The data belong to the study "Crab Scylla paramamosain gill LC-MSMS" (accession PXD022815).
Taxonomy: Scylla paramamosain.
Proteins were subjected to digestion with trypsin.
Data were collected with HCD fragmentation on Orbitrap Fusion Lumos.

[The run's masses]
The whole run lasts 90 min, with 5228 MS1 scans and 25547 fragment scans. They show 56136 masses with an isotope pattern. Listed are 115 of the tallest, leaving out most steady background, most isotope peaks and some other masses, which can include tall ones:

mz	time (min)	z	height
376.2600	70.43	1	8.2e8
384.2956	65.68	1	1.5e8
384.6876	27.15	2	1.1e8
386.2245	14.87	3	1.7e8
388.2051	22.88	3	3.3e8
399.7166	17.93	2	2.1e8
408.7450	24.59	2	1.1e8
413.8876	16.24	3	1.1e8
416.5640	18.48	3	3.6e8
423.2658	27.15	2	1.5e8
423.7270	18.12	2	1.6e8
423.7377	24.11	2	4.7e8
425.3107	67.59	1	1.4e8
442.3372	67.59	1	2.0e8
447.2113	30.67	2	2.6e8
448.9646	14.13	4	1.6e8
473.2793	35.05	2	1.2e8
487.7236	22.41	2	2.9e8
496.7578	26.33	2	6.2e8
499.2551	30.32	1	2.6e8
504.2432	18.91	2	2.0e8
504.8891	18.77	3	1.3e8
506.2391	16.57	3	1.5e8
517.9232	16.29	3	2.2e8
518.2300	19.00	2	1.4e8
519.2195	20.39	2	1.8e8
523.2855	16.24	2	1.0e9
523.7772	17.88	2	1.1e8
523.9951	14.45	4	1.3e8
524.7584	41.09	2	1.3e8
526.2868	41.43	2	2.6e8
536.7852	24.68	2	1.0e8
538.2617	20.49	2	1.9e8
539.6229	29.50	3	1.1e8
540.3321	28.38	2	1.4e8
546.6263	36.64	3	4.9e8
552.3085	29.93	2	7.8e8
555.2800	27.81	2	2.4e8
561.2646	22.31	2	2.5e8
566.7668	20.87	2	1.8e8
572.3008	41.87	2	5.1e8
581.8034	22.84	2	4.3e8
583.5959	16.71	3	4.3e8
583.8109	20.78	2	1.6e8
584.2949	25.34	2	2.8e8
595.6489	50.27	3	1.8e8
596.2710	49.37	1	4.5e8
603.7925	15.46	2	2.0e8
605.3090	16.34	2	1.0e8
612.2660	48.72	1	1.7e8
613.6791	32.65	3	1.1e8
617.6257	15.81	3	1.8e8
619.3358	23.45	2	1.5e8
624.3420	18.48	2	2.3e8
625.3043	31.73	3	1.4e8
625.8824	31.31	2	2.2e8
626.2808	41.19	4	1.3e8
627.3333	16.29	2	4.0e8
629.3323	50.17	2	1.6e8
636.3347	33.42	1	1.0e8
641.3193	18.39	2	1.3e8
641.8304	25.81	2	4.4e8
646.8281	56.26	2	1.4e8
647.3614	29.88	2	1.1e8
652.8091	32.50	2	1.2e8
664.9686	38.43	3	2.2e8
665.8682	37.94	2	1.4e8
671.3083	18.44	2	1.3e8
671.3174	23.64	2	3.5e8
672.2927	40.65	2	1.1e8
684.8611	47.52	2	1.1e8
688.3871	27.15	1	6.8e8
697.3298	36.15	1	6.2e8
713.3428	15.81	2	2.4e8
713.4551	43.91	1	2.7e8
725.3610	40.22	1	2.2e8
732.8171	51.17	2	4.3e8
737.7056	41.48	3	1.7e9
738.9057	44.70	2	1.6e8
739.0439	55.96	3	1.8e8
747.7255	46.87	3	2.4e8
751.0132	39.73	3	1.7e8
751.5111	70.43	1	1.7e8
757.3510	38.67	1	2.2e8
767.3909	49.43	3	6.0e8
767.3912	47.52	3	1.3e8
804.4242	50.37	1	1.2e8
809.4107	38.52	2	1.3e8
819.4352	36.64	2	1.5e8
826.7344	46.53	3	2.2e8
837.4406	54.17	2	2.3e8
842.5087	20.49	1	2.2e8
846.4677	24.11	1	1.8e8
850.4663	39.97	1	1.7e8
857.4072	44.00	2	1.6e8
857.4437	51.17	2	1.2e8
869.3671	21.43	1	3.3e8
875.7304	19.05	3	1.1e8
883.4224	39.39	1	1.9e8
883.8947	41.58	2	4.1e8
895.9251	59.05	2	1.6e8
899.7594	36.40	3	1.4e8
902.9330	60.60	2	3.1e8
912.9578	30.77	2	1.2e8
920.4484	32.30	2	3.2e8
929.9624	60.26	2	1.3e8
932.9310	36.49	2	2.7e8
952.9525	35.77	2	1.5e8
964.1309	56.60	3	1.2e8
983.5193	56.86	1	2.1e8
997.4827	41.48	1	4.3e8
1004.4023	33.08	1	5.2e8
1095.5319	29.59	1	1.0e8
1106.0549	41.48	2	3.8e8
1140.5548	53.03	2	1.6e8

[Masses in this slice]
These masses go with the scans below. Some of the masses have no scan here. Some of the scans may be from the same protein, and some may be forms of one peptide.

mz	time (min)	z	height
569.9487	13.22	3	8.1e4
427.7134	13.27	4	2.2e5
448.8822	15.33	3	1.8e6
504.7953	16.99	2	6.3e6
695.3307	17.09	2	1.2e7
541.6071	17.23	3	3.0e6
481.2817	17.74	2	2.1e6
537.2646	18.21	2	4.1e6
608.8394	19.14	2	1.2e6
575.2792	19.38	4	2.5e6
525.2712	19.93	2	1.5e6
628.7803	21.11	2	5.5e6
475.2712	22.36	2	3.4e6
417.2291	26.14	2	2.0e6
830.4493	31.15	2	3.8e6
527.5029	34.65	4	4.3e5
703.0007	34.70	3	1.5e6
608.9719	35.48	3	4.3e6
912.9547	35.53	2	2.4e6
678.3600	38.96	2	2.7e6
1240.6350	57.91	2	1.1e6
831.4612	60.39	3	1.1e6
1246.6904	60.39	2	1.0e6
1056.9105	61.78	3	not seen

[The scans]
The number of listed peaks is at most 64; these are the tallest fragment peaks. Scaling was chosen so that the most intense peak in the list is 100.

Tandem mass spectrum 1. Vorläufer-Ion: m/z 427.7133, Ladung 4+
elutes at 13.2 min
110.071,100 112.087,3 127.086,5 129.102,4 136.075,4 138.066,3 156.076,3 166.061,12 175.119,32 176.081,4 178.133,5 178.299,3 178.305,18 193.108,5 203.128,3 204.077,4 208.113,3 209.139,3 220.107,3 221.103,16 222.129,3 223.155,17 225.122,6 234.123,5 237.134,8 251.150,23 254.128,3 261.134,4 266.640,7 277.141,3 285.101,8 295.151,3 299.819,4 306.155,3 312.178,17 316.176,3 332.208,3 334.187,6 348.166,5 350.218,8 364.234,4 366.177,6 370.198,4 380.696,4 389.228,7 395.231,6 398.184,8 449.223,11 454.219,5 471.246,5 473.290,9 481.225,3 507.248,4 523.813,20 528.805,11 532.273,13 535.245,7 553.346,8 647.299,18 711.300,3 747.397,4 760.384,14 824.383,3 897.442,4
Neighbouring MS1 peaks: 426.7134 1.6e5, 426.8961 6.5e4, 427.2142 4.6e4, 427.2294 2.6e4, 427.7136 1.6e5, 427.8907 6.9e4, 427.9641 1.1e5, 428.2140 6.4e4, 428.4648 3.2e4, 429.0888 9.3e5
Interpreted peaks: 110.071 (immonium H), 175.119 (y1), 647.299 (y5-CH4SO), 312.178 (y2), 221.103 (b2-CH4SO), 760.384 (y6-CH4SO), 532.273 (y4-CH4SO), 449.223 (y7-CH4SO++), 285.101 (b2), 398.184 (b3), 350.218 (int(HIV)), 535.245 (b4), 366.177 (int(HLD)), 334.187 (b3-CH4SO), 225.122 (y3++), 471.246 (b4-CH4SO), 507.248 (a4), 897.442 (y7-CH4SO), 747.397 (b6), 364.234 (int(LHI)), 824.383 (y6), 295.151 (y2-NH3), 481.225 (y7++), 112.087 (immonium R-NH3), 711.300 (y5)
Plausible peptides:
- M(ox)HLHIVHLDM(ox)HHR, secure

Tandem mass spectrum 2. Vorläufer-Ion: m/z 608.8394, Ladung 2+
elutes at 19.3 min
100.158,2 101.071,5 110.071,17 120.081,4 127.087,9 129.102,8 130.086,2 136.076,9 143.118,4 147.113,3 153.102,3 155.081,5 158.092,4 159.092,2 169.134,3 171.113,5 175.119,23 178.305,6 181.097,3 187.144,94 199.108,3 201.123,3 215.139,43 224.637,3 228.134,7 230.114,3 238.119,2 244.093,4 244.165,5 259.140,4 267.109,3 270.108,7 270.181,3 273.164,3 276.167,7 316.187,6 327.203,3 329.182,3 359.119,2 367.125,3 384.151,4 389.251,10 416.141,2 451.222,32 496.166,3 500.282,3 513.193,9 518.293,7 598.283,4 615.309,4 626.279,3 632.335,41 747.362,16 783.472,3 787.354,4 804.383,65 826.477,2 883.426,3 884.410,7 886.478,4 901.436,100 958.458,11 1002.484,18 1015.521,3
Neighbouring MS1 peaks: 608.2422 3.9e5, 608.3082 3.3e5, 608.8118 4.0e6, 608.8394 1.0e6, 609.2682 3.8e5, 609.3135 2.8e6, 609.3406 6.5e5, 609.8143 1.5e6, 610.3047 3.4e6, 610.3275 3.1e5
Interpreted peaks: 129.102 (y1-H2O), 228.134 (b3), 244.165 (y2), 101.071 (immonium Q), 147.113 (y1), 327.203 (b4), 130.086 (y1-NH3), 826.477 (b8)
Plausible peptides:
- GGIVTQVK(carb)M(ox)PK, outside chance

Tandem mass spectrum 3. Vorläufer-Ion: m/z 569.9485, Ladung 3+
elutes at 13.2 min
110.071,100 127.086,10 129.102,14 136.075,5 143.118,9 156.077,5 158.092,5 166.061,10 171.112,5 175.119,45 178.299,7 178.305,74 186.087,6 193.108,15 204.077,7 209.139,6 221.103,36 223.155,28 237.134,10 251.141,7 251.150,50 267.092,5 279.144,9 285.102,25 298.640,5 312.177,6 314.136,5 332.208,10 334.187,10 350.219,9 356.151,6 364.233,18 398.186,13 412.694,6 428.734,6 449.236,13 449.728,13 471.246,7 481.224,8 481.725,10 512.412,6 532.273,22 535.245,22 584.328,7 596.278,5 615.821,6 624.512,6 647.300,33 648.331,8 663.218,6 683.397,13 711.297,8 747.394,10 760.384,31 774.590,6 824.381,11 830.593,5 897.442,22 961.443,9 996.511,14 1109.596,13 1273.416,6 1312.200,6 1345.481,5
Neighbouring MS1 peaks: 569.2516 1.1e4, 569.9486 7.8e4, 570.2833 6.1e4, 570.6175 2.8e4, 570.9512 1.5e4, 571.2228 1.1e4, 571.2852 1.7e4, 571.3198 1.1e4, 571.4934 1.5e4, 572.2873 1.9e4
Same neutral mass as scan 1, at another charge and at about the same time. Shared peaks include scan 1's b3, b4, b6, y1, y2, y5, y6 and y7++.
Interpreted peaks: 110.071 (immonium H), 175.119 (y1), 221.103 (b2-CH4SO), 647.300 (y5-CH4SO), 760.384 (y6-CH4SO), 285.102 (b2), 532.273 (y4-CH4SO), 535.245 (b4), 897.442 (y7-CH4SO), 364.233 (int(LHI)), 996.511 (y8-CH4SO), 449.236 (y3), 683.397 (b6-CH4SO), 398.186 (b3), 1109.596 (y9-CH4SO), 824.381 (y6), 334.187 (b3-CH4SO), 747.394 (b6), 350.219 (int(HIV)), 961.443 (y7), 648.331 (b5), 711.297 (y5), 481.224 (y7++), 471.246 (b4-CH4SO), 584.328 (b5-CH4SO), 412.694 (y6++), 312.177 (y2), 356.151 (y5++), 596.278 (y4), 267.092 (b2-H2O), 298.640 (y4++), 158.092 (y1-NH3)
Plausible peptides:
- M(ox)HLHIVHLDM(ox)HHR, secure

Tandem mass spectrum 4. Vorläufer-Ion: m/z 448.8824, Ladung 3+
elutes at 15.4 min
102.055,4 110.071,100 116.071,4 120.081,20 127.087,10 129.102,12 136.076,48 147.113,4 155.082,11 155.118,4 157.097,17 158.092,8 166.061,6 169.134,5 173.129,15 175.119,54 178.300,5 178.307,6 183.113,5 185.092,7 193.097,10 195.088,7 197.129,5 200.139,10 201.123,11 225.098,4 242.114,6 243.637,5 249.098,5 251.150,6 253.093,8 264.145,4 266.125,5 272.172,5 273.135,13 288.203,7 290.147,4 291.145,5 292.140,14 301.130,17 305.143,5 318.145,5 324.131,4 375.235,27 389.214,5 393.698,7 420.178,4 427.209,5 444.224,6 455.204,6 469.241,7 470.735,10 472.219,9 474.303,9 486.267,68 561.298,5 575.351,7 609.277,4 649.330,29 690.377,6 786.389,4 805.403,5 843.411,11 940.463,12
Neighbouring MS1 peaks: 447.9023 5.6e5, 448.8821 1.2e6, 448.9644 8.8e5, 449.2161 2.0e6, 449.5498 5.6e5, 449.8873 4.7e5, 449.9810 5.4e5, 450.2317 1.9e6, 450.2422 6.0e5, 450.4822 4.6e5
Interpreted peaks: 110.071 (immonium H), 486.267 (y4), 175.119 (y1), 136.076 (immonium Y), 649.330 (y5), 157.097 (a2), 301.130 (int(HY)), 292.140 (int(PGH)), 273.135 (int(HY-CO)), 940.463 (y8), 843.411 (y7), 155.082 (int(PG)), 470.735 (y8++), 127.087 (int(PG-CO)), 472.219 (int(PGYPG)), 158.092 (y1-NH3), 195.088 (int(GH)), 393.698 (y6++), 469.241 (y4-NH3), 185.092 (b2), 242.114 (b3), 455.204 (int(YPGH)), 318.145 (int(PGY)), 169.134 (int(PV-CO)), 389.214 (y3), 243.637 (y4++), 197.129 (int(PV)), 786.389 (y6), 609.277 (int(PGYPGH)), 290.147 (y2)
Plausible peptides:
- SPGYPGHYPVDR, secure

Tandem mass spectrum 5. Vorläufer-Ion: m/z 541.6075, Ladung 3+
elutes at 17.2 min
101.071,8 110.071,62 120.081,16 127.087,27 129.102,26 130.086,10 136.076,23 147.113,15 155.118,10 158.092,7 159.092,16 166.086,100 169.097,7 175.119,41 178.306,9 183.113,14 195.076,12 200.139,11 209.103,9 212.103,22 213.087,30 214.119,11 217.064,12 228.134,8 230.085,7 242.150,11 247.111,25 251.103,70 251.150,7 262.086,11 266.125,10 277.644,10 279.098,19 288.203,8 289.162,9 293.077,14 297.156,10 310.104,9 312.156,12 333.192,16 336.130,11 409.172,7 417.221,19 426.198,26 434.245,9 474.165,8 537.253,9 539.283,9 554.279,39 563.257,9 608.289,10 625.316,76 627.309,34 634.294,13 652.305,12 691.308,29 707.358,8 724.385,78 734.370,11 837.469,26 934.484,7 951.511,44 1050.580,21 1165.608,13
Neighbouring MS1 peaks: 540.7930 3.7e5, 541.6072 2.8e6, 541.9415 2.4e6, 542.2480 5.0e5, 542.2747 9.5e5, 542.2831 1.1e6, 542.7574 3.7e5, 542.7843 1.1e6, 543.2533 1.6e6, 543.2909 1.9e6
Interpreted peaks: 724.385 (y6), 625.316 (y5), 110.071 (immonium H), 951.511 (y8), 175.119 (y1), 554.279 (y4), 837.469 (y7), 426.198 (int(NPDV)), 247.111 (b2), 1050.580 (y9), 417.221 (y3), 183.113 (b2-CH4SO), 1165.608 (y10), 312.156 (int(PDV)), 297.156 (b3-CH4SO), 277.644 (y4++), 608.289 (y5-NH3), 289.162 (y2), 537.253 (y4-NH3), 539.283 (int(PDVNI)), 474.165 (int(M(ox)NPD)), 707.358 (y6-NH3), 101.071 (immonium Q), 158.092 (y1-NH3), 934.484 (y8-NH3)
Plausible peptides:
- VM(ox)NPDVNIVAHQNR, secure

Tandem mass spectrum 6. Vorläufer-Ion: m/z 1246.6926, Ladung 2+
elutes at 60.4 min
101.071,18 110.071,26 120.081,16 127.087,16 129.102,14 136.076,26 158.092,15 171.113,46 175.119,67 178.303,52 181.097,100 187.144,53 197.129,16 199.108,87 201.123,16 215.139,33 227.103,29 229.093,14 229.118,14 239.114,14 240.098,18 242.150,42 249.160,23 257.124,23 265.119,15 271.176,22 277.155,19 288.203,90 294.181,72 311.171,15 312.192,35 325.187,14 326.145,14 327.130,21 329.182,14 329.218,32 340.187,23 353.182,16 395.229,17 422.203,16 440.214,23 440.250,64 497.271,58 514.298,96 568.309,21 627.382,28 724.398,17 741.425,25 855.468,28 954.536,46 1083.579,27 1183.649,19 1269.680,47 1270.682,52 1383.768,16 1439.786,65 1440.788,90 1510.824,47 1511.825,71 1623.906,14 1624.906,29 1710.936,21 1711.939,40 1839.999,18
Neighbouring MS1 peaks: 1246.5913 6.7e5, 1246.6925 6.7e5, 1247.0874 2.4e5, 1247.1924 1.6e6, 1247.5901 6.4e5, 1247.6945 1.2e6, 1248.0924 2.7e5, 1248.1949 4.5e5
Interpreted peaks: 181.097 (int(PT-H2O)), 514.298 (y4), 1440.788 (y13 isotope), 288.203 (y2), 199.108 (int(PT)), 294.181 (b3-H2O), 1511.825 (y14 isotope), 175.119 (y1), 1439.786 (y13), 440.250 (int(PTLQ)), 497.271 (y4-NH3), 187.144 (a2), 1270.682 (y11 isotope), 1269.680 (y11), 1510.824 (y14), 954.536 (y8), 171.113 (int(GL)), 242.150 (int(LQ)), 1711.939 (y16 isotope), 312.192 (b3), 215.139 (b2), 227.103 (int(PE)), 855.468 (y7), 627.382 (y5), 1083.579 (y9), 741.425 (y6), 257.124 (int(QQ)), 340.187 (int(LPE)), 271.176 (y2-NH3), 1710.936 (y16), 568.309 (int(PTLQQ)), 101.071 (immonium Q), 395.229 (b4-H2O), 724.398 (y6-NH3), 197.129 (b2-H2O), 201.123 (int(SL)), 311.171 (int(QSL-H2O)), 158.092 (y1-NH3), 229.118 (int(VE)), 329.182 (int(QSL)), 1623.906 (y15), 325.187 (int(NLP)), 229.093 (int(NN))
Plausible peptides:
- TLPTLQQSLAGLSVEVNNLPELR, secure

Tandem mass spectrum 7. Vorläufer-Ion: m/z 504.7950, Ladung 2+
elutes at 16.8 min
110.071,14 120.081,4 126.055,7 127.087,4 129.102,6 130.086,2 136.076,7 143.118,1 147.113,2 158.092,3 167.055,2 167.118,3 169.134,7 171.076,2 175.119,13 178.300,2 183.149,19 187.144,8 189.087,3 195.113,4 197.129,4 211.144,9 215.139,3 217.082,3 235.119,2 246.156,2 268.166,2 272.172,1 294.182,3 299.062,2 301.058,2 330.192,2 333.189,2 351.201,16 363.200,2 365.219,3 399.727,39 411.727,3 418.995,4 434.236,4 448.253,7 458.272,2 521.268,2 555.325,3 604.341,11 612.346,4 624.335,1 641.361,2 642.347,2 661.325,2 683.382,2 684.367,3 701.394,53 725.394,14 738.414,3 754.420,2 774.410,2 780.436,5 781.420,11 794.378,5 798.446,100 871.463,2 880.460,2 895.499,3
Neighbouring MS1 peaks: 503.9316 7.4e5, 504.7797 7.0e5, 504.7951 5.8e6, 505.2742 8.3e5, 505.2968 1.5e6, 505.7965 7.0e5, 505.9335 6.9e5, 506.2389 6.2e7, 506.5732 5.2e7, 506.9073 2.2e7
Interpreted peaks: 798.446 (y8), 701.394 (y7), 399.727 (y8++), 183.149 (a2), 351.201 (y7++), 175.119 (y1), 781.420 (y8-NH3), 604.341 (y6), 211.144 (b2), 448.253 (y9++), 169.134 (int(PV-CO)), 780.436 (y8-H2O), 434.236 (y4), 197.129 (int(PV)), 195.113 (int(PP)), 189.087 (int(TS)), 895.499 (y9), 365.219 (int(PPVA)), 158.092 (y1-NH3), 167.118 (int(PP-CO)), 294.182 (int(PPV)), 684.367 (y7-NH3), 171.076 (int(TS-H2O)), 683.382 (y7-H2O), 268.166 (int(PVA)), 333.189 (y3), 246.156 (y2)
Plausible peptides:
- LPPPVATSAR, secure

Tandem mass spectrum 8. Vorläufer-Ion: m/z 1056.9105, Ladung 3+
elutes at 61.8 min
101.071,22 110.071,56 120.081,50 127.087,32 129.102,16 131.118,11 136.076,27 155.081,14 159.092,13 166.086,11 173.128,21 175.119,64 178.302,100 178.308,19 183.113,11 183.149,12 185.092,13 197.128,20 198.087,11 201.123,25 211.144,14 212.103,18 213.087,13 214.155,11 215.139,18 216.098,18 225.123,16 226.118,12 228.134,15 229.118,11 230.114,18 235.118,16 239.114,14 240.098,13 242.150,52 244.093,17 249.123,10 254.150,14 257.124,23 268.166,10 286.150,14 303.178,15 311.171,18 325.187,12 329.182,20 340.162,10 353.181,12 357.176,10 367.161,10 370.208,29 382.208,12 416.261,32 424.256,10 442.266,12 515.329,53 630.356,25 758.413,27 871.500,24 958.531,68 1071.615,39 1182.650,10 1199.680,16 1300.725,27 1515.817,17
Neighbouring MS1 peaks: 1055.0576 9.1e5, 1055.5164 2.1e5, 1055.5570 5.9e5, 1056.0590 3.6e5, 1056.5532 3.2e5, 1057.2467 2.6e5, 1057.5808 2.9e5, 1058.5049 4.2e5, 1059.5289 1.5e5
Interpreted peaks: 958.531 (y8), 175.119 (y1), 515.329 (y4), 242.150 (b2), 1071.615 (y9), 416.261 (y3), 370.208 (b3), 1300.725 (y11), 758.413 (y6), 630.356 (y5), 871.500 (y7), 101.071 (immonium Q), 329.182 (int(LNT)), 311.171 (int(LNT-H2O)), 1515.817 (y13), 1199.680 (y10), 225.123 (b2-NH3), 303.178 (y2), 286.150 (y2-NH3), 353.181 (b3-NH3), 442.266 (int(LNTL)), 214.155 (a2), 357.176 (int(LQD)), 1182.650 (y10-NH3)
Plausible peptides:
- LQQLNTLLASLQQTTSQTQLSLQDVIQR, secure

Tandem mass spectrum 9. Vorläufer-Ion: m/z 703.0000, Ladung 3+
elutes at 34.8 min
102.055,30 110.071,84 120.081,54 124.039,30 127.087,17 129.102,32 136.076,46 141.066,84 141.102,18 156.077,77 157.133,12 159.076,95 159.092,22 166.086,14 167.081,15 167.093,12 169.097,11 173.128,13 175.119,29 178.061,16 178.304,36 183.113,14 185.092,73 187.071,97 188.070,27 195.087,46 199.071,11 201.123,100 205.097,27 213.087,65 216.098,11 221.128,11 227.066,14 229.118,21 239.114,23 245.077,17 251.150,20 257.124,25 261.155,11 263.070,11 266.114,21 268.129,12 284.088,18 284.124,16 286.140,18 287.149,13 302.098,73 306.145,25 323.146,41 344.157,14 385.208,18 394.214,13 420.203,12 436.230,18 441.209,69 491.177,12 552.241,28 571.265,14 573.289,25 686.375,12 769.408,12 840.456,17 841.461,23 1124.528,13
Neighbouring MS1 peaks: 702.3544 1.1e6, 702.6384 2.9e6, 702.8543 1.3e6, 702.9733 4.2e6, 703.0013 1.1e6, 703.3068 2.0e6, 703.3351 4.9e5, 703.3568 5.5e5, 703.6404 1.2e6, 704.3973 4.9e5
Interpreted peaks: 110.071 (immonium H), 156.077 (y1), 441.209 (y4), 120.081 (immonium F), 195.087 (b2), 323.146 (b3), 102.055 (immonium E), 552.241 (y5-H2O), 573.289 (b5), 257.124 (y2), 239.114 (y2-H2O), 286.140 (int(PST)), 385.208 (b7-H2O++), 436.230 (b4), 344.157 (y3), 394.214 (b7++), 287.149 (b5++), 686.375 (b6), 491.177 (int(DM(ox)EV)), 268.129 (int(PST-H2O)), 167.093 (a2), 769.408 (b7-H2O)
Plausible peptides:
- GHQIHLTFLDM(ox)EVEPSTH, secure

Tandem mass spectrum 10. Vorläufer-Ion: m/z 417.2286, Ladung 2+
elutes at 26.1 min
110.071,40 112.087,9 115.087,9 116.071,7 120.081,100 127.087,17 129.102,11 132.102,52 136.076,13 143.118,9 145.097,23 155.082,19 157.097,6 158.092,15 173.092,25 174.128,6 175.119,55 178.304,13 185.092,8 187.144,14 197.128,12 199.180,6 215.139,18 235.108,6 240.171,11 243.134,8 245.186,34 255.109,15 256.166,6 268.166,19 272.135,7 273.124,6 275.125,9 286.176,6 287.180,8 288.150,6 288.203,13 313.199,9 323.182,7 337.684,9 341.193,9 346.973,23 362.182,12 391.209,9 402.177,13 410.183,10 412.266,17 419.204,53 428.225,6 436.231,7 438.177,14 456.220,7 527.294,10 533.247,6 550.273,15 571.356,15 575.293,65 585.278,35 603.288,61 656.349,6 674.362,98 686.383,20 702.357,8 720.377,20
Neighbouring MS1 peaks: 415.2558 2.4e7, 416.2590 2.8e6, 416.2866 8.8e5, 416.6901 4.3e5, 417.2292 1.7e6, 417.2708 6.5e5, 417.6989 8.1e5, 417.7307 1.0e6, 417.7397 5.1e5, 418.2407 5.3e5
Interpreted peaks: 120.081 (immonium F), 674.362 (a6), 575.293 (a5), 603.288 (b5), 419.204 (b3), 132.102 (y1), 585.278 (b5-H2O), 686.383 (y6), 571.356 (y5), 402.177 (b3-NH3), 341.193 (int(RPS)), 112.087 (immonium R-NH3), 391.209 (a3), 702.357 (b6), 323.182 (int(RPS-H2O)), 456.220 (int(DRPS)), 235.108 (a2)
Plausible peptides:
- FDRPSVL, secure

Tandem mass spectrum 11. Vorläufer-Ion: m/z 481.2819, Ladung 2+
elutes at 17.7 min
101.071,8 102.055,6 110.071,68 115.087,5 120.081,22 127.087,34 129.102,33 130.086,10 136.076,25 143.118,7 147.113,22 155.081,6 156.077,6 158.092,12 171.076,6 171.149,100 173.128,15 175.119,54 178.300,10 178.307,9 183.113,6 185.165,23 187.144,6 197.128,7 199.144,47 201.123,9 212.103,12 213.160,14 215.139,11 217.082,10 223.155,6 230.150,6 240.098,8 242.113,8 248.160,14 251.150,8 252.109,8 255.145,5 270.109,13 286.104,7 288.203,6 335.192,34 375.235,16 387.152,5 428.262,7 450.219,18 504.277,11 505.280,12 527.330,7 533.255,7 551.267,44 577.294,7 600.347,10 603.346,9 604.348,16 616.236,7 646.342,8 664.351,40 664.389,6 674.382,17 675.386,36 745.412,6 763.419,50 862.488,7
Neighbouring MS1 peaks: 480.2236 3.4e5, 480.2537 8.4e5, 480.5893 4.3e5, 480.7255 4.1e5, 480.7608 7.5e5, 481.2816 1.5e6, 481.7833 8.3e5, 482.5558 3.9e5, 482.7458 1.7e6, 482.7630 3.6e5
Interpreted peaks: 171.149 (a2), 763.419 (y7), 199.144 (b2), 551.267 (y5), 664.351 (y6), 335.192 (y3), 129.102 (y1-H2O), 147.113 (y1), 450.219 (y4), 248.160 (y2), 130.086 (y1-NH3), 646.342 (y6-H2O), 862.488 (y8), 533.255 (y5-H2O), 745.412 (y7-H2O), 230.150 (y2-H2O)
Plausible peptides:
- VVVLTDSTK, secure

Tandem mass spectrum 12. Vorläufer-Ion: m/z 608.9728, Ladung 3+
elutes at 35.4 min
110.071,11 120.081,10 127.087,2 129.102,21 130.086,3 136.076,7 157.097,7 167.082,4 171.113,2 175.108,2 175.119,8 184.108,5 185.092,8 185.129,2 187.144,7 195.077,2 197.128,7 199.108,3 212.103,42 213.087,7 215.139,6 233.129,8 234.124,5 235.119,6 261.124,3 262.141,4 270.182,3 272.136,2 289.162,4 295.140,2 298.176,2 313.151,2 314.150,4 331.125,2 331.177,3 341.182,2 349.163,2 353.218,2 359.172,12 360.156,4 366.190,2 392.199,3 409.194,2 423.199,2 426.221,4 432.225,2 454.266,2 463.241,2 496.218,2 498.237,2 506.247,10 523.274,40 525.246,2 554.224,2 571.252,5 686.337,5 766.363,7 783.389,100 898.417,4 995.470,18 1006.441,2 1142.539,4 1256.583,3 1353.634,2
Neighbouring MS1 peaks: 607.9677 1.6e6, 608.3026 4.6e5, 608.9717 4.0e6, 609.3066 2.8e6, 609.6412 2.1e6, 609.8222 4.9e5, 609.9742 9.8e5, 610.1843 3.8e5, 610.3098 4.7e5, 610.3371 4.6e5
Interpreted peaks: 783.389 (y6), 212.103 (int(PN)), 523.274 (y4), 129.102 (a2), 995.470 (y8), 359.172 (int(PNF)), 110.071 (immonium H), 506.247 (y4-NH3), 120.081 (immonium F), 233.129 (int(PY-CO)), 185.092 (int(PD-CO)), 175.119 (y1), 213.087 (int(PD)), 136.076 (immonium Y), 187.144 (int(IT-CO)), 197.128 (int(IT-H2O)), 157.097 (b2), 766.363 (y6-NH3), 235.119 (int(PH)), 215.139 (int(IT)), 184.108 (int(PN-CO)), 571.252 (int(PNFPD)), 686.337 (y5), 426.221 (y3), 262.141 (y4++), 360.156 (int(FPD)), 289.162 (y2), 898.417 (y7), 1142.539 (y9), 392.199 (y6++), 199.108 (int(TP)), 270.182 (b3), 261.124 (int(PY)), 1256.583 (y10), 353.218 (b4-H2O), 409.194 (y3-NH3), 171.113 (int(TP-CO)), 498.237 (y8++), 1353.634 (y11), 313.151 (int(TPN)), 295.140 (int(TPN-H2O)), 349.163 (int(PHN)), 454.266 (b5-H2O), 272.136 (y2-NH3)
Plausible peptides:
- GVITTPNFPDPYPHNR, secure

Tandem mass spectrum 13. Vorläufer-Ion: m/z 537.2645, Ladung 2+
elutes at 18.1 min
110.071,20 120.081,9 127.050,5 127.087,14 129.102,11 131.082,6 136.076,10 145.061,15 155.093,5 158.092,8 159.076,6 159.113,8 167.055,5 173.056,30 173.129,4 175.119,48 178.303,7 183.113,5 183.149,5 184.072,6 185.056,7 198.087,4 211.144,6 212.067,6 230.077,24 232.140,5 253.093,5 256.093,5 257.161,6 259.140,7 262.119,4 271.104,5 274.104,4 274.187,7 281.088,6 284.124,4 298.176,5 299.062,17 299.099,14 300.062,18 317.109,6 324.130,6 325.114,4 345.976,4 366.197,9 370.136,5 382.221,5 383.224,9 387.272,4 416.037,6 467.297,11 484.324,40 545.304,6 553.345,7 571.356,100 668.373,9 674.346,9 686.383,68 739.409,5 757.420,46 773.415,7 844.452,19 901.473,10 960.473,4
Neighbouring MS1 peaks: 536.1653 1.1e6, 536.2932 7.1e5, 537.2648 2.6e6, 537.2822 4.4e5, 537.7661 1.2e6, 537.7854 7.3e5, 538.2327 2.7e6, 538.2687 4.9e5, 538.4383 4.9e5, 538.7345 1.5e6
Interpreted peaks: 571.356 (y5), 686.383 (y6), 175.119 (y1), 757.420 (y7), 484.324 (y4), 173.056 (b2), 230.077 (b3), 844.452 (y8), 145.061 (a2), 299.099 (b4-H2O), 467.297 (y4-NH3), 901.473 (y9), 668.373 (y6-H2O), 158.092 (y1-NH3), 274.187 (y2), 553.345 (y5-H2O), 257.161 (y2-NH3), 211.144 (int(PL)), 212.067 (b3-H2O), 159.076 (int(SA)), 317.109 (b4), 131.082 (int(SA-CO)), 298.176 (int(SPL)), 183.149 (int(PL-CO)), 370.136 (b5-H2O), 256.093 (int(SAD-H2O)), 739.409 (y7-H2O), 387.272 (y3), 274.104 (int(SAD))
Plausible peptides:
- DGGSADSPLVR, secure

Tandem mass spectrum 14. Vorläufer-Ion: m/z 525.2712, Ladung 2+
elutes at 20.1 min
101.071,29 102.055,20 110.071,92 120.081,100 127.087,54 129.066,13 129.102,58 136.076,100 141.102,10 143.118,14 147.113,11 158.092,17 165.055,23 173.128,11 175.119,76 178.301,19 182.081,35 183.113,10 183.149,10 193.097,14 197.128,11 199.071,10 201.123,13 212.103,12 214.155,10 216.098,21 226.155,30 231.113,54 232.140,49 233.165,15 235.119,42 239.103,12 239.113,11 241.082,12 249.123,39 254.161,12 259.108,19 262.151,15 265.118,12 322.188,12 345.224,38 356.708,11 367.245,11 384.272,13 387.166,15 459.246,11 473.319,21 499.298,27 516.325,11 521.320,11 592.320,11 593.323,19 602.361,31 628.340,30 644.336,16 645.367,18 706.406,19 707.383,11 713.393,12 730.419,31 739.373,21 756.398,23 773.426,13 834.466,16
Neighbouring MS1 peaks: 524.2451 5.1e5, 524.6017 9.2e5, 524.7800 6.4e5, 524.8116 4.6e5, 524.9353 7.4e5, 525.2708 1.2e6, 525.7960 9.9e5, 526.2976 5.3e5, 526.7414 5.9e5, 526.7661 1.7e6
Interpreted peaks: 120.081 (immonium F), 175.119 (y1), 232.140 (y2), 249.123 (a2), 345.224 (y3), 628.340 (y5-NH3), 101.071 (immonium Q), 499.298 (y4-NH3), 756.398 (y6-NH3), 102.055 (a1), 259.108 (b2-H2O), 645.367 (y5), 158.092 (y1-NH3), 387.166 (b3-H2O), 773.426 (y6), 516.325 (y4)
Plausible peptides:
- EFQEK(carb)LGR, probable

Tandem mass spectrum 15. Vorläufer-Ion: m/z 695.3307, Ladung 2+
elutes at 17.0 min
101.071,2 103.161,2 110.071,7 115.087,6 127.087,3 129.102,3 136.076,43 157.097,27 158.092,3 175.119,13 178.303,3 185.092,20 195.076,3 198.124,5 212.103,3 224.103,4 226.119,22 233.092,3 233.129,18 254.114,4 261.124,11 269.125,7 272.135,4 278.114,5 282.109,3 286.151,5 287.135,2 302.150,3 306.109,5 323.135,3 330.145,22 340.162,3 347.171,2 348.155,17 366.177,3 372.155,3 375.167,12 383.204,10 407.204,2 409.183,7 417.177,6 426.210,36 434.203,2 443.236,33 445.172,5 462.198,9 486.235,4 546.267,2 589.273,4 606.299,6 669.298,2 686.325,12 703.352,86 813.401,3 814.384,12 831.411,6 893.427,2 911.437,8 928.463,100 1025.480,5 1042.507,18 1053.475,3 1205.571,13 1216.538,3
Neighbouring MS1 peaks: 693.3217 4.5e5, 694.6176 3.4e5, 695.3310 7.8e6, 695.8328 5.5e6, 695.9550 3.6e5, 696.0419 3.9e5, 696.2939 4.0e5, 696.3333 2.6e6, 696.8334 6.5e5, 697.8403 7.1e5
Interpreted peaks: 928.463 (y8), 703.352 (y6), 136.076 (immonium Y), 426.210 (y4-NH3), 443.236 (y4), 157.097 (a2), 226.119 (int(PQ)), 330.145 (b3-H2O), 185.092 (b2), 233.129 (int(PY-CO)), 1042.507 (y9), 348.155 (b3), 175.119 (y1), 1205.571 (y10), 375.167 (int(PYN)), 814.384 (y7-NH3), 686.325 (p-H2O++), 261.124 (int(PY)), 462.198 (b4), 911.437 (y8-NH3), 269.125 (int(PGN)), 831.411 (y7), 606.299 (y5), 445.172 (b4-NH3), 278.114 (int(YN)), 198.124 (int(PQ-CO)), 1025.480 (y9-NH3), 272.135 (y2-NH3), 486.235 (int(PQPY)), 589.273 (y5-NH3), 340.162 (int(NPQ)), 158.092 (y1-NH3), 212.103 (int(NP)), 434.203 (a4), 101.071 (immonium Q), 669.298 (b6-H2O)
Plausible peptides:
- SPYNPQPYPGNR, secure

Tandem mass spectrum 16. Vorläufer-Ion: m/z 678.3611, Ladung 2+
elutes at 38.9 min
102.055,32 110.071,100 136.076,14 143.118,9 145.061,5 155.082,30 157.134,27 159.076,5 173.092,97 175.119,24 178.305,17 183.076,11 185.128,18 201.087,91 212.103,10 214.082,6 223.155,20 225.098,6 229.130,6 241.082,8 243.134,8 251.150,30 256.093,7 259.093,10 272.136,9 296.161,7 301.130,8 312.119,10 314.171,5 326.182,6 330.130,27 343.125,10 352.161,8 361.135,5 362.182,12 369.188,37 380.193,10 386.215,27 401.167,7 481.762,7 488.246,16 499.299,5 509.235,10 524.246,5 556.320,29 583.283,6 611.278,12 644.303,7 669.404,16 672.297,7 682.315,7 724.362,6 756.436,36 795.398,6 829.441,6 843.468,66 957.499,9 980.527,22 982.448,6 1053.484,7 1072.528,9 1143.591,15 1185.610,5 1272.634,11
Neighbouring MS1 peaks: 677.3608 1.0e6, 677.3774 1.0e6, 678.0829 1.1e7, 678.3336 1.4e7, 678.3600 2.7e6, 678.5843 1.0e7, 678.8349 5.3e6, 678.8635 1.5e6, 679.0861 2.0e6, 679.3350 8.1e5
Interpreted peaks: 102.055 (immonium E), 175.119 (y1), 488.246 (y4), 143.118 (a2), 957.499 (y9), 1072.528 (y10), 829.441 (y7), 1185.610 (y11)
Plausible peptides:
- AVLDGALLDSPER, probable

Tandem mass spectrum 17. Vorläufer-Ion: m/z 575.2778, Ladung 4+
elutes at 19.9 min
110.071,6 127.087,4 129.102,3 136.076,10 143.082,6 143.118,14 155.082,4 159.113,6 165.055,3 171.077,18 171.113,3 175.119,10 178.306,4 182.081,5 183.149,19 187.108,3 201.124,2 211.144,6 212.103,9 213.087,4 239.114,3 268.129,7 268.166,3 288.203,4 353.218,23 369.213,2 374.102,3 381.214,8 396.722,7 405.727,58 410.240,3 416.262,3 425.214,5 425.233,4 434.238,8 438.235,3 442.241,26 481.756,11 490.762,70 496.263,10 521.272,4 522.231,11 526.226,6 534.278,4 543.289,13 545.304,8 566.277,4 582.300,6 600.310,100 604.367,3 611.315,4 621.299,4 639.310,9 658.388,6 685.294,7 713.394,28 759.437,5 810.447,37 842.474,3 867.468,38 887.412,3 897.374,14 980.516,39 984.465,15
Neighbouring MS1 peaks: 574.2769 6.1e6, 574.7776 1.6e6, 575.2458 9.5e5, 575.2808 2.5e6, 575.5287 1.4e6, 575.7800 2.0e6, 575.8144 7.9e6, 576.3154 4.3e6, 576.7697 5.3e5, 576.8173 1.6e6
Interpreted peaks: 984.465 (y8), 136.076 (immonium Y), 175.119 (y1), 496.263 (y4), 639.310 (b6), 110.071 (immonium H), 526.226 (b5), 611.315 (a6), 621.299 (b6-H2O), 239.114 (b2), 887.412 (y7)
Plausible peptides:
- HTETGIITSPNYPNNYPHSR, probable

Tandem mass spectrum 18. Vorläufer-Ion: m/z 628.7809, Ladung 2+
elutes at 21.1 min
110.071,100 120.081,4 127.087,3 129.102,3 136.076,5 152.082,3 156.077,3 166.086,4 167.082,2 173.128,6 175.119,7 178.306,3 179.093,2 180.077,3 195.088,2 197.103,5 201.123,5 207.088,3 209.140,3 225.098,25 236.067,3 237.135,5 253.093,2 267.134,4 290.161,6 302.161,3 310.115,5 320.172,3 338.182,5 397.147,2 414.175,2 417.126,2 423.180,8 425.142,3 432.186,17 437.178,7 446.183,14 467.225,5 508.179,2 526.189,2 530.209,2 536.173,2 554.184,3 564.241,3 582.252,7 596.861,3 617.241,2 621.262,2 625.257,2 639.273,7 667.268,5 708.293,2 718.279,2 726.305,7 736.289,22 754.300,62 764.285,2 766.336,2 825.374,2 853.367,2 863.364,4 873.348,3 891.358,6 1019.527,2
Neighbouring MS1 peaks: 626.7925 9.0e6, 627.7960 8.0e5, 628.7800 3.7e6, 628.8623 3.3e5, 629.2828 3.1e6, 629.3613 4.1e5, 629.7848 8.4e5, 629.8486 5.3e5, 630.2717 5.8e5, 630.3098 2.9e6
Interpreted peaks: 110.071 (immonium H), 754.300 (b7), 225.098 (b2), 736.289 (b7-H2O), 446.183 (b8++), 726.305 (a7), 582.252 (b5), 639.273 (b6), 437.178 (b8-H2O++), 891.358 (b8), 173.128 (int(SL-CO)), 310.115 (int(GDH)), 467.225 (b4), 237.135 (int(HV)), 338.182 (b3), 201.123 (int(SL)), 197.103 (a2), 267.134 (y2), 863.364 (a8), 166.086 (y1), 120.081 (immonium F), 209.140 (int(HV-CO)), 425.142 (int(DGDH)), 320.172 (b3-H2O), 873.348 (b8-H2O), 207.088 (b2-H2O), 564.241 (b5-H2O), 417.126 (int(EDGD)), 621.262 (b6-H2O), 253.093 (int(DH))
Plausible peptides:
- HSLEDGDHVTF, secure

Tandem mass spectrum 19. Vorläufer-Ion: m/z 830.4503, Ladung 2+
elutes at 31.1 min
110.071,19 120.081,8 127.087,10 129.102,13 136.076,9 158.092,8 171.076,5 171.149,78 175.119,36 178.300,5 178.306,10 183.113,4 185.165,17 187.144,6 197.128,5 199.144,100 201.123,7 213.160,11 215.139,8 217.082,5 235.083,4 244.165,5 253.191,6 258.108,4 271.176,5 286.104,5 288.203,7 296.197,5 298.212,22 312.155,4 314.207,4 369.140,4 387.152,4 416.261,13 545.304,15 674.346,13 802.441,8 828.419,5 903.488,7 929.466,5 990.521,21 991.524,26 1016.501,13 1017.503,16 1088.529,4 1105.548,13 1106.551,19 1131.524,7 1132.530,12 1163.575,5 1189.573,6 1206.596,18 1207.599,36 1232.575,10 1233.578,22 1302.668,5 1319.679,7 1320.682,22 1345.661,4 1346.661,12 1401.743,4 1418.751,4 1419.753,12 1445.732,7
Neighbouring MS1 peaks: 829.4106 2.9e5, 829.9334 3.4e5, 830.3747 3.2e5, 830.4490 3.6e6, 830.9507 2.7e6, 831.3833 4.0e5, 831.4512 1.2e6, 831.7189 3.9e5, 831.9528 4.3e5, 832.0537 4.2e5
Interpreted peaks: none made
Plausible peptides: unidentified

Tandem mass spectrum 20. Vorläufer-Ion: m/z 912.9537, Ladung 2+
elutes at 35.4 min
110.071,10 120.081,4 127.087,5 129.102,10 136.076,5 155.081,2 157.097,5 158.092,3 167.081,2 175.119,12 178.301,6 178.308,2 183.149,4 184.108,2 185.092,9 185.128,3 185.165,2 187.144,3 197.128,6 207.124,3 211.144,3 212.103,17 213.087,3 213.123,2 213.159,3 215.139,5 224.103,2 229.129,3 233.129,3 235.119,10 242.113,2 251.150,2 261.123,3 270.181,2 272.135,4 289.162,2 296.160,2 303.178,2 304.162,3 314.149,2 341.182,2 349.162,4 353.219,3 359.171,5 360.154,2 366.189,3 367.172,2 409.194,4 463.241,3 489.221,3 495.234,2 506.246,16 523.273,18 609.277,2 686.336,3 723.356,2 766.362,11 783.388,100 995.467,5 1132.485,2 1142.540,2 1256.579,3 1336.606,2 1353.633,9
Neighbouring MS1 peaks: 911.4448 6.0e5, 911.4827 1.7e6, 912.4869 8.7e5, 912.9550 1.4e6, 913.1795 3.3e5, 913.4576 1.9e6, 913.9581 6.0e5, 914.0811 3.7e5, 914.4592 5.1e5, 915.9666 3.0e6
Same neutral mass as scan 12, at another charge and at about the same time. The peaks in common include that scan's y2, y4, y5, y6, y8, y9, y10 and y11.
Interpreted peaks: 783.388 (y6), 523.273 (y4), 212.103 (int(PN)), 506.246 (y4-NH3), 175.119 (y1), 766.362 (y6-NH3), 235.119 (int(PH)), 129.102 (a2), 110.071 (immonium H), 1353.633 (y11), 185.092 (int(PD-CO)), 197.128 (int(IT-H2O)), 359.171 (int(PNF)), 136.076 (immonium Y), 995.467 (y8), 215.139 (int(IT)), 157.097 (b2), 120.081 (immonium F), 349.162 (int(PHN)), 409.194 (y3-NH3), 272.135 (y2-NH3), 207.124 (int(PH-CO)), 213.087 (int(PD)), 158.092 (y1-NH3), 213.159 (int(VI)), 187.144 (int(IT-CO)), 1256.579 (y10), 686.336 (y5), 353.219 (b4-H2O), 261.123 (int(PY)), 233.129 (int(PY-CO)), 184.108 (int(PN-CO)), 1142.540 (y9), 185.165 (int(VI-CO)), 270.181 (b3), 289.162 (y2), 495.234 (int(PYPH)), 1336.606 (y11-NH3), 360.154 (int(FPD)), 609.277 (int(PYPHN))
Plausible peptides:
- GVITTPNFPDPYPHNR, secure

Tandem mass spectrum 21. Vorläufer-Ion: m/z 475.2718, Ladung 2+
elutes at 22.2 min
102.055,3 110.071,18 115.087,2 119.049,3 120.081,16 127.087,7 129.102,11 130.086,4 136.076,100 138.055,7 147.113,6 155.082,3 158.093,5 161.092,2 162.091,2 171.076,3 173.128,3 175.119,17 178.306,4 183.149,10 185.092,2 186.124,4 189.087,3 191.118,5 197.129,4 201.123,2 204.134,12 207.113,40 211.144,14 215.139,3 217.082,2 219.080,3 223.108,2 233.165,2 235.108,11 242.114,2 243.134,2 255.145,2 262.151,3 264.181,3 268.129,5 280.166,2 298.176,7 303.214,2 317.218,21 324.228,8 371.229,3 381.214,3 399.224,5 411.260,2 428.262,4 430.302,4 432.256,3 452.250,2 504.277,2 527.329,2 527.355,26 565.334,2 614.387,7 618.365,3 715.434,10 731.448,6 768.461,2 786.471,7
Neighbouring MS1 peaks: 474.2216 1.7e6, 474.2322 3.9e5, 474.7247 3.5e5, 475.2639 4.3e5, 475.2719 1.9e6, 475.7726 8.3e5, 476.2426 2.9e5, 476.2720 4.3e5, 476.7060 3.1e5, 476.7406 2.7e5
Interpreted peaks: 136.076 (immonium Y), 207.113 (a2), 527.355 (y5), 317.218 (y3), 211.144 (int(PL)), 204.134 (y2), 129.102 (y1-H2O), 235.108 (b2), 715.434 (y7), 183.149 (int(PL-CO)), 324.228 (int(PLL)), 786.471 (y8), 614.387 (y6), 298.176 (int(SPL)), 147.113 (y1), 399.224 (int(TSPL)), 430.302 (y4), 130.086 (y1-NH3), 186.124 (y2-H2O), 171.076 (int(TS-H2O)), 264.181 (y5++), 189.087 (int(TS)), 768.461 (y8-H2O), 280.166 (int(SPL-H2O)), 185.092 (int(SP)), 411.260 (int(SPLL)), 161.092 (int(TS-CO))
Plausible peptides:
- YATSPLLGK, secure

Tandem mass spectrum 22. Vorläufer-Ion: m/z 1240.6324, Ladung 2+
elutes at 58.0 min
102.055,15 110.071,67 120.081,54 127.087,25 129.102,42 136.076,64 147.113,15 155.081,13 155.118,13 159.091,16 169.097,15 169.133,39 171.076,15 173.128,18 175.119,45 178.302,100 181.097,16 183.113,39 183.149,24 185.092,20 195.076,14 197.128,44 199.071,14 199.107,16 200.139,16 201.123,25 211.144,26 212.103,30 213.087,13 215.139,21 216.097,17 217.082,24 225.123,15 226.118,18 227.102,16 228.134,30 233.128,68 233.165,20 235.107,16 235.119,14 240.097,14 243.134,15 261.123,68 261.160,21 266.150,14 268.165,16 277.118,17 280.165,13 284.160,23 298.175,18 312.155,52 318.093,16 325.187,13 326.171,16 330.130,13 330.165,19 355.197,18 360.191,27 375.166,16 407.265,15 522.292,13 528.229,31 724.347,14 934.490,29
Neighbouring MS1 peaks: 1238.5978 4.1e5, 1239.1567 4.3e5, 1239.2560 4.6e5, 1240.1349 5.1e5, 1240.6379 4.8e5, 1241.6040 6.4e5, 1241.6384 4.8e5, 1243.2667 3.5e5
Interpreted peaks: 136.076 (immonium Y), 120.081 (immonium F), 312.155 (b3-H2O), 129.102 (y1-H2O), 183.113 (b2-H2O), 528.229 (int(PLSDD)), 934.490 (y8), 360.191 (int(PYV)), 201.123 (b2), 284.160 (int(PVS)), 330.165 (b3), 355.197 (int(PVSA)), 173.128 (a2), 298.175 (int(SPL)), 375.166 (int(NPY)), 318.093 (int(SDD)), 147.113 (y1), 102.055 (immonium E), 407.265 (y3), 724.347 (y6), 266.150 (int(PVS-H2O)), 522.292 (y4), 325.187 (int(LNP)), 280.165 (int(SPL-H2O))
Plausible peptides:
- LSELNPYVPVSASTSPLSDDFLK picked at isotope +1, favoured

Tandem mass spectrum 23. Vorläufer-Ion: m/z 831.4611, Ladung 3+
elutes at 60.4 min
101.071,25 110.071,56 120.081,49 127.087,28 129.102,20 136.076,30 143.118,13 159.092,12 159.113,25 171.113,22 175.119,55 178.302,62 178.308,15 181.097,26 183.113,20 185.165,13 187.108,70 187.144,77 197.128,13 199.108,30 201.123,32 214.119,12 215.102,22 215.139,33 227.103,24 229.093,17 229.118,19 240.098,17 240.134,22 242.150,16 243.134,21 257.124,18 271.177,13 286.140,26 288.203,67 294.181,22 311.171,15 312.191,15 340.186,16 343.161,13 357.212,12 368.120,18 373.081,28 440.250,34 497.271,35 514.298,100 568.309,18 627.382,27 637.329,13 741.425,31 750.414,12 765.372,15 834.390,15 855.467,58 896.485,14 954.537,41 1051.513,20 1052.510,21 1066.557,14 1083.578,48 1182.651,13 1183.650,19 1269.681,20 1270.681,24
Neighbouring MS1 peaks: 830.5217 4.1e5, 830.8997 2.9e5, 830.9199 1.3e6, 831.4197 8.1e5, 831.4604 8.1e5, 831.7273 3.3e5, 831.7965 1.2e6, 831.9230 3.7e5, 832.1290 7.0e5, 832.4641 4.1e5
The same neutral mass as scan 6, in a different charge state and at about the same time. Shared peaks include that scan's y2, y4, y5, y6, y7, y8, y9 and y11.
Interpreted peaks: 514.298 (y4), 187.144 (a2), 288.203 (y2), 855.467 (y7), 175.119 (y1), 1083.578 (y9), 954.537 (y8), 497.271 (y4-NH3), 440.250 (int(PTLQ)), 215.139 (b2), 741.425 (y6), 627.382 (y5), 101.071 (immonium Q), 1270.681 (y11 isotope), 294.181 (b3-H2O), 1269.681 (y11), 568.309 (int(PTLQQ)), 340.186 (int(LPE)), 242.150 (int(LAG)), 312.191 (b3), 1066.557 (y9-NH3), 343.161 (int(EVN)), 271.177 (y2-NH3), 197.128 (b2-H2O), 1182.651 (y10), 357.212 (int(GLSV))
Plausible peptides:
- TLPTLQQSLAGLSVEVNNLPELR, secure

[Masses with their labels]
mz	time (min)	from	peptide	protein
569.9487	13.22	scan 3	M(ox)HLHIVHLDM(ox)HHR	Cubilin (A0AAW0URK2)
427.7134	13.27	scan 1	M(ox)HLHIVHLDM(ox)HHR	Cubilin (A0AAW0URK2)
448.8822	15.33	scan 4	SPGYPGHYPVDR	Cubilin (A0AAW0URK2)
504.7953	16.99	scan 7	LPPPVATSAR	Cubilin (A0AAW0URK2)
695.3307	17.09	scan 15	SPYNPQPYPGNR	Cubilin (A0AAW0URK2)
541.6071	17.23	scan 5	VM(ox)NPDVNIVAHQNR	Ubiquitin-activating enzyme E1 (A0AAW0UA17)
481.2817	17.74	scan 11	VVVLTDSTK	Ubiquitin-activating enzyme E1 (A0AAW0UA17)
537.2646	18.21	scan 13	DGGSADSPLVR	Cubilin (A0AAW0URK2)
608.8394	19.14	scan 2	GGIVTQVK(carb)M(ox)PK (only a guess)	Ubiquitin-activating enzyme E1 (A0AAW0UA17), if the peptide is right
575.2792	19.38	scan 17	HTETGIITSPNYPNNYPHSR	Cubilin (A0AAW0URK2)
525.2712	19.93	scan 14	EFQEK(carb)LGR	Ubiquitin-activating enzyme E1 (A0AAW0UA17)
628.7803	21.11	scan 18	HSLEDGDHVTF	Ubiquitin-activating enzyme E1 (A0AAW0UA17)
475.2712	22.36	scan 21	YATSPLLGK	Cubilin (A0AAW0URK2)
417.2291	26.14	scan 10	FDRPSVL	Ubiquitin-activating enzyme E1 (A0AAW0UA17)
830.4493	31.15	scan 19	unassigned	-
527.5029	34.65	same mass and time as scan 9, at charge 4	GHQIHLTFLDM(ox)EVEPSTH	Cubilin (A0AAW0URK2)
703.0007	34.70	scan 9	GHQIHLTFLDM(ox)EVEPSTH	Cubilin (A0AAW0URK2)
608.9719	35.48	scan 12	GVITTPNFPDPYPHNR	Cubilin (A0AAW0URK2)
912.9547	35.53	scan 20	GVITTPNFPDPYPHNR	Cubilin (A0AAW0URK2)
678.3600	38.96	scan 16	AVLDGALLDSPER	Cubilin (A0AAW0URK2)
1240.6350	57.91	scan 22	LSELNPYVPVSASTSPLSDDFLK picked at isotope +1 (uncertain)	Ubiquitin-activating enzyme E1 (A0AAW0UA17), if the peptide is right
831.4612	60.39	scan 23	TLPTLQQSLAGLSVEVNNLPELR	Cubilin (A0AAW0URK2)
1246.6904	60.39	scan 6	TLPTLQQSLAGLSVEVNNLPELR	Cubilin (A0AAW0URK2)
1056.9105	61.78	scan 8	LQQLNTLLASLQQTTSQTQLSLQDVIQR	Cubilin (A0AAW0URK2)

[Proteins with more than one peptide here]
- Scans 1, 3, 4, 6, 7, 8, 9, 12, 13, 15, 16, 17, 20, 21 and 23: 12 peptides of Cubilin (O3P69_001286, A0AAW0URK2). These scans cover residues 775-825, 1357-1368, 1524-1534, 1588-1599, 1821-1840, 1851-1868, 1881-1889, 2056-2071, 2132-2141, 2432-2444 and 2457-2469 of its 4429 residues.
- Scans 5, 10, 11, 14 and 18: 5 peptides of Ubiquitin-activating enzyme E1 (O3P69_005129, A0AAW0UA17). These scans cover residues 121-129, 200-210, 283-289, 407-414 and 485-498 of its 562 residues. Scans 2 and 22 may belong here too.